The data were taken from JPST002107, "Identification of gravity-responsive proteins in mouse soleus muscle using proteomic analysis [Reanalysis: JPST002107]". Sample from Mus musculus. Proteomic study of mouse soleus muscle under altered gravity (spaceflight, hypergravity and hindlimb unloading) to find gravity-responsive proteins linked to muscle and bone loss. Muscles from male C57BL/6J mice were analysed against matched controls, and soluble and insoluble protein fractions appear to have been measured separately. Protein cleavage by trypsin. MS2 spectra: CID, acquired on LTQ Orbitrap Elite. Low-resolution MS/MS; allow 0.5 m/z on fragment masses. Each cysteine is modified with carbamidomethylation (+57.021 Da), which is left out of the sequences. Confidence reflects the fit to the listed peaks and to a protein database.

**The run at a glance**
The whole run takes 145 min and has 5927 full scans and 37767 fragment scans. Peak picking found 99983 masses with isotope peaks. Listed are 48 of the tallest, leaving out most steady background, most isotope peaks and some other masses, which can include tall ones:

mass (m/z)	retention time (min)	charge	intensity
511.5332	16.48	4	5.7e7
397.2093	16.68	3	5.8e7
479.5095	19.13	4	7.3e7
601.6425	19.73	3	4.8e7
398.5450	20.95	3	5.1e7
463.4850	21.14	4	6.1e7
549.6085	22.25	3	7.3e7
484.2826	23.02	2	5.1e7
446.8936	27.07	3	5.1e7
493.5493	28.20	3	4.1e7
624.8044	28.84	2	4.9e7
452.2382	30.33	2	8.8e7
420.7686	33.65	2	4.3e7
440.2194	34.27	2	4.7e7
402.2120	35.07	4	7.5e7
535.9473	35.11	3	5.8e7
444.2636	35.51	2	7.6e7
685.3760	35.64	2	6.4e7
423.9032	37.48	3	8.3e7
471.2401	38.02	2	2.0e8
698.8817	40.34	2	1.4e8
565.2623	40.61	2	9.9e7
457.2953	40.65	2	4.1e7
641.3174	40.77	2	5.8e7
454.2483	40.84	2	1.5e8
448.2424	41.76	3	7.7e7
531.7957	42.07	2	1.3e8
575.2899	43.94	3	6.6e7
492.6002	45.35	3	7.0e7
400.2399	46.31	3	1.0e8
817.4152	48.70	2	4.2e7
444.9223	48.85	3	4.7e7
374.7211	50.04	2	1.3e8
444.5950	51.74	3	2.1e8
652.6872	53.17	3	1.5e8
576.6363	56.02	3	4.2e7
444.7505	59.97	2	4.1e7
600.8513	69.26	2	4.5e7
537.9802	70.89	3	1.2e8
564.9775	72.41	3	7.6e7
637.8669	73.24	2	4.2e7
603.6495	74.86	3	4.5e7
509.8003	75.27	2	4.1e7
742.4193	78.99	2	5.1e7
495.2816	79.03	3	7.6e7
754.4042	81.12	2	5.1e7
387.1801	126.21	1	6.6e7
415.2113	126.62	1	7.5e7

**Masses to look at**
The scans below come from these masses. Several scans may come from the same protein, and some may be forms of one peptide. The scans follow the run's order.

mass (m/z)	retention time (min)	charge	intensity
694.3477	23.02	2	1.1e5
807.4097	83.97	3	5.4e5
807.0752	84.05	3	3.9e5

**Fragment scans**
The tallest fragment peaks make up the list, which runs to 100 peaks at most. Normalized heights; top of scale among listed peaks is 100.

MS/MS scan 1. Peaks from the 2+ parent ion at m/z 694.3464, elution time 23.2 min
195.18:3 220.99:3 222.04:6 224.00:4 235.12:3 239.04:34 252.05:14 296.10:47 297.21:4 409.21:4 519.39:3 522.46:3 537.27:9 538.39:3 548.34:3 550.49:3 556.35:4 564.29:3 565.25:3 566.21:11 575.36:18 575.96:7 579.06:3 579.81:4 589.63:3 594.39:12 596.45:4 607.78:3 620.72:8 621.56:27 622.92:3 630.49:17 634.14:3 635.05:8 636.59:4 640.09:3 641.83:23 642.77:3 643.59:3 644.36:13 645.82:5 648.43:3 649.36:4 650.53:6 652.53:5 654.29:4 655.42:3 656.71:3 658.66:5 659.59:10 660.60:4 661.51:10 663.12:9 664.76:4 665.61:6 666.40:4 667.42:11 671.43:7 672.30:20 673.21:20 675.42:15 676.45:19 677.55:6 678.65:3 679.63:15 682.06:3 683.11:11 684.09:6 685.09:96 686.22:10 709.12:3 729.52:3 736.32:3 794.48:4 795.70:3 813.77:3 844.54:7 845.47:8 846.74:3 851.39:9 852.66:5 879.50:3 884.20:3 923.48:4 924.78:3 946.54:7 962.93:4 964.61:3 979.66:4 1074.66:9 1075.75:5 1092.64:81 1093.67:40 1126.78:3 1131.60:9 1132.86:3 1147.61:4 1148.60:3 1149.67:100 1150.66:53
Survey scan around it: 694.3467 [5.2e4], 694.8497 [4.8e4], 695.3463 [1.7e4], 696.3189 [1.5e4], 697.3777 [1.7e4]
Annotated peaks: none
Rank 1: no reliable match

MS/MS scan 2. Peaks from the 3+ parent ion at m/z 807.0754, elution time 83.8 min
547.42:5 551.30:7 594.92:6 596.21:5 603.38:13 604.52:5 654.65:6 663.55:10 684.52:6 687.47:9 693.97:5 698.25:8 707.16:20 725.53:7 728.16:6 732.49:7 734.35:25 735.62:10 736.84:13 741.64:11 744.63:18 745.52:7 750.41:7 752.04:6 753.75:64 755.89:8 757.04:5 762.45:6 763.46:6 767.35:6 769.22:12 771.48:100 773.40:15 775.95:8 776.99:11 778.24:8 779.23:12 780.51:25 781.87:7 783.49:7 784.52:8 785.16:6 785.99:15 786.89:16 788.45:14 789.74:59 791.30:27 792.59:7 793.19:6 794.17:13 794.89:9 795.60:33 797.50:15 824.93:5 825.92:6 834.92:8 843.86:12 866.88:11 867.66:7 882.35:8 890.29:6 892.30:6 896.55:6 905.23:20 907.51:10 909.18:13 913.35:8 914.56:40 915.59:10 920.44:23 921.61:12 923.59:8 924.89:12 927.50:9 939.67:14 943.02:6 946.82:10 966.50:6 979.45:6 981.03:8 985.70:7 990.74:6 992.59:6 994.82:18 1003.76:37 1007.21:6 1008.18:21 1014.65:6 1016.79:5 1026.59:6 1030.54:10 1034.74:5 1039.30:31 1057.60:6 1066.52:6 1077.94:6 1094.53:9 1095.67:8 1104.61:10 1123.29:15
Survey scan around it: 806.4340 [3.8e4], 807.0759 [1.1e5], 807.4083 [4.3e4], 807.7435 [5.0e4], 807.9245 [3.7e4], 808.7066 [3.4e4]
Annotated peaks: 603.38 y5 | 734.35 y6 +M | 920.44 y7 +W | 1094.53 y9 +SS | 753.75 y13²⁺ | 866.88 y15²⁺ +KV | 1003.76 y17²⁺ +CL | 1039.30 y18²⁺ +A | 687.47 b7 | 914.56 b9 +KV | 663.55 b13²⁺ | 707.16 b14²⁺ +S | 909.18 b17²⁺ +SWM | 1123.29 b21²⁺ | 797.50 b8-H2O | 604.52 y5 isotope | 915.59 b9 isotope | 921.61 y7 isotope
Rank 1: ASALACLKVPEANSSWMDTVIR (prob. 0.99)

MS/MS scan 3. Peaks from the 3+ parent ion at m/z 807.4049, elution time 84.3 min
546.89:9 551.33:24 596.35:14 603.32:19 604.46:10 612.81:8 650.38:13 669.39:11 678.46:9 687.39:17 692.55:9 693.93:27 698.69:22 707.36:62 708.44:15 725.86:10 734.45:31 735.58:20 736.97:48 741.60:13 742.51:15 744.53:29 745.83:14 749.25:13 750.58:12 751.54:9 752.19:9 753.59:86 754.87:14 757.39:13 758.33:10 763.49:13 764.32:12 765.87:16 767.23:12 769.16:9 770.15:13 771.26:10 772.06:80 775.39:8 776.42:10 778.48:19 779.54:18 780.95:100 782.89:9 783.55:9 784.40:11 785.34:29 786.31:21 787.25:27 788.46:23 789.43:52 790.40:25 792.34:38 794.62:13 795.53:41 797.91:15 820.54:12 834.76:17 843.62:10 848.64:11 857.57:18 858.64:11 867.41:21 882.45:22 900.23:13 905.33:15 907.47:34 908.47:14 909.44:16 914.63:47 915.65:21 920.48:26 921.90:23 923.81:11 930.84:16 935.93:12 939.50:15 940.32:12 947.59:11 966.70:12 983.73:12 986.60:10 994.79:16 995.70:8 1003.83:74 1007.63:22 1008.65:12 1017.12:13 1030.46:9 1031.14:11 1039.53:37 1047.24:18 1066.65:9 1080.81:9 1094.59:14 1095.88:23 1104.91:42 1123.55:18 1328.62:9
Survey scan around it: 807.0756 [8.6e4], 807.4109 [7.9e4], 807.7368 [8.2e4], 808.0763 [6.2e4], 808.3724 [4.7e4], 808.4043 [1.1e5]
Relative to scan 2, the neutral mass is about 0.99 Da heavier. Recurring here: that scan's b14²⁺, b17²⁺, y5, y6, y7, y9, y17²⁺ and y18²⁺.
Annotated peaks: 603.32 y5 | 734.45 y6 +M | 920.48 y7 +W | 1007.63 y8 +S | 1094.59 y9 +S | 1003.83 y17²⁺ | 1039.53 y18²⁺ +A | 687.39 b7 | 914.63 b9 +KV | 707.36 b14²⁺ | 909.44 b17²⁺ +SWM | 604.46 y5 isotope | 915.65 b9 isotope | 1008.65 y8 isotope
Rank 1: ASALACLKVPEAN[Deamidated]SSWMDTVIR (prob. 0.85); or something unlisted (prob. 0.15)

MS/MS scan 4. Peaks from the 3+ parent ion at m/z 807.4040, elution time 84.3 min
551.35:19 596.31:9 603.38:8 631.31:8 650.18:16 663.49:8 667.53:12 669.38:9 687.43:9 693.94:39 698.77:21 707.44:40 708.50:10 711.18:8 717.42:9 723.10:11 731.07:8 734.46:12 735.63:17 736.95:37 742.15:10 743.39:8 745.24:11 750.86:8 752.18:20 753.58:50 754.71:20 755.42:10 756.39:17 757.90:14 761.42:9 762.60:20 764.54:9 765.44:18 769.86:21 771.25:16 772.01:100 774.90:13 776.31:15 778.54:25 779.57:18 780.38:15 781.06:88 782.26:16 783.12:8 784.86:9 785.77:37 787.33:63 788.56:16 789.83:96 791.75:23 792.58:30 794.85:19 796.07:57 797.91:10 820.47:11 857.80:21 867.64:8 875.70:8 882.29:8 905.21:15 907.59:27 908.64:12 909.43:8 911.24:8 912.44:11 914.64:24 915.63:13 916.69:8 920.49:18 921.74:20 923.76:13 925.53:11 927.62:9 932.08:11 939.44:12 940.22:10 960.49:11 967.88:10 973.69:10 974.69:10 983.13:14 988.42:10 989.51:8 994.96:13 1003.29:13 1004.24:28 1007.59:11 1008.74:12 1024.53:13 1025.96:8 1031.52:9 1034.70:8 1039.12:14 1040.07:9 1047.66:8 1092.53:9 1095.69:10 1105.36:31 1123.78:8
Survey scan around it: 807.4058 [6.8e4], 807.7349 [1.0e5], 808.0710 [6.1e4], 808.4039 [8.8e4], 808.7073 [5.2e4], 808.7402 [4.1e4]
The same precursor as scan 3 and at about the same time. The peaks in common include that scan's b7, b9, b14²⁺, y5, y6, y7, y8 and y17²⁺.
Annotated peaks: 603.38 y5 | 734.46 y6 +M | 920.49 y7 +W | 1007.59 y8 +S | 753.58 y13²⁺ | 867.64 y15²⁺ +KV | 1004.24 y17²⁺ +CL | 731.07 y19³⁺ +LA | 687.43 b7 | 914.64 b9 +KV | 707.44 b14²⁺ | 750.86 b15²⁺ +S | 1123.78 b21²⁺ | 915.63 b9 isotope
Rank 1: ASALACLKVPEAN[Deamidated]SSWMDTVIR (prob. 0.85); or something unlisted (prob. 0.15)

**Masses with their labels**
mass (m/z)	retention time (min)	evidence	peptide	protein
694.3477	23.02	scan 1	unlabelled	-
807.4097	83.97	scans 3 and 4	ASALACLKVPEAN[Deamidated]SSWMDTVIR	Dlat
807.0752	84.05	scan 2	ASALACLKVPEANSSWMDTVIR	Dlat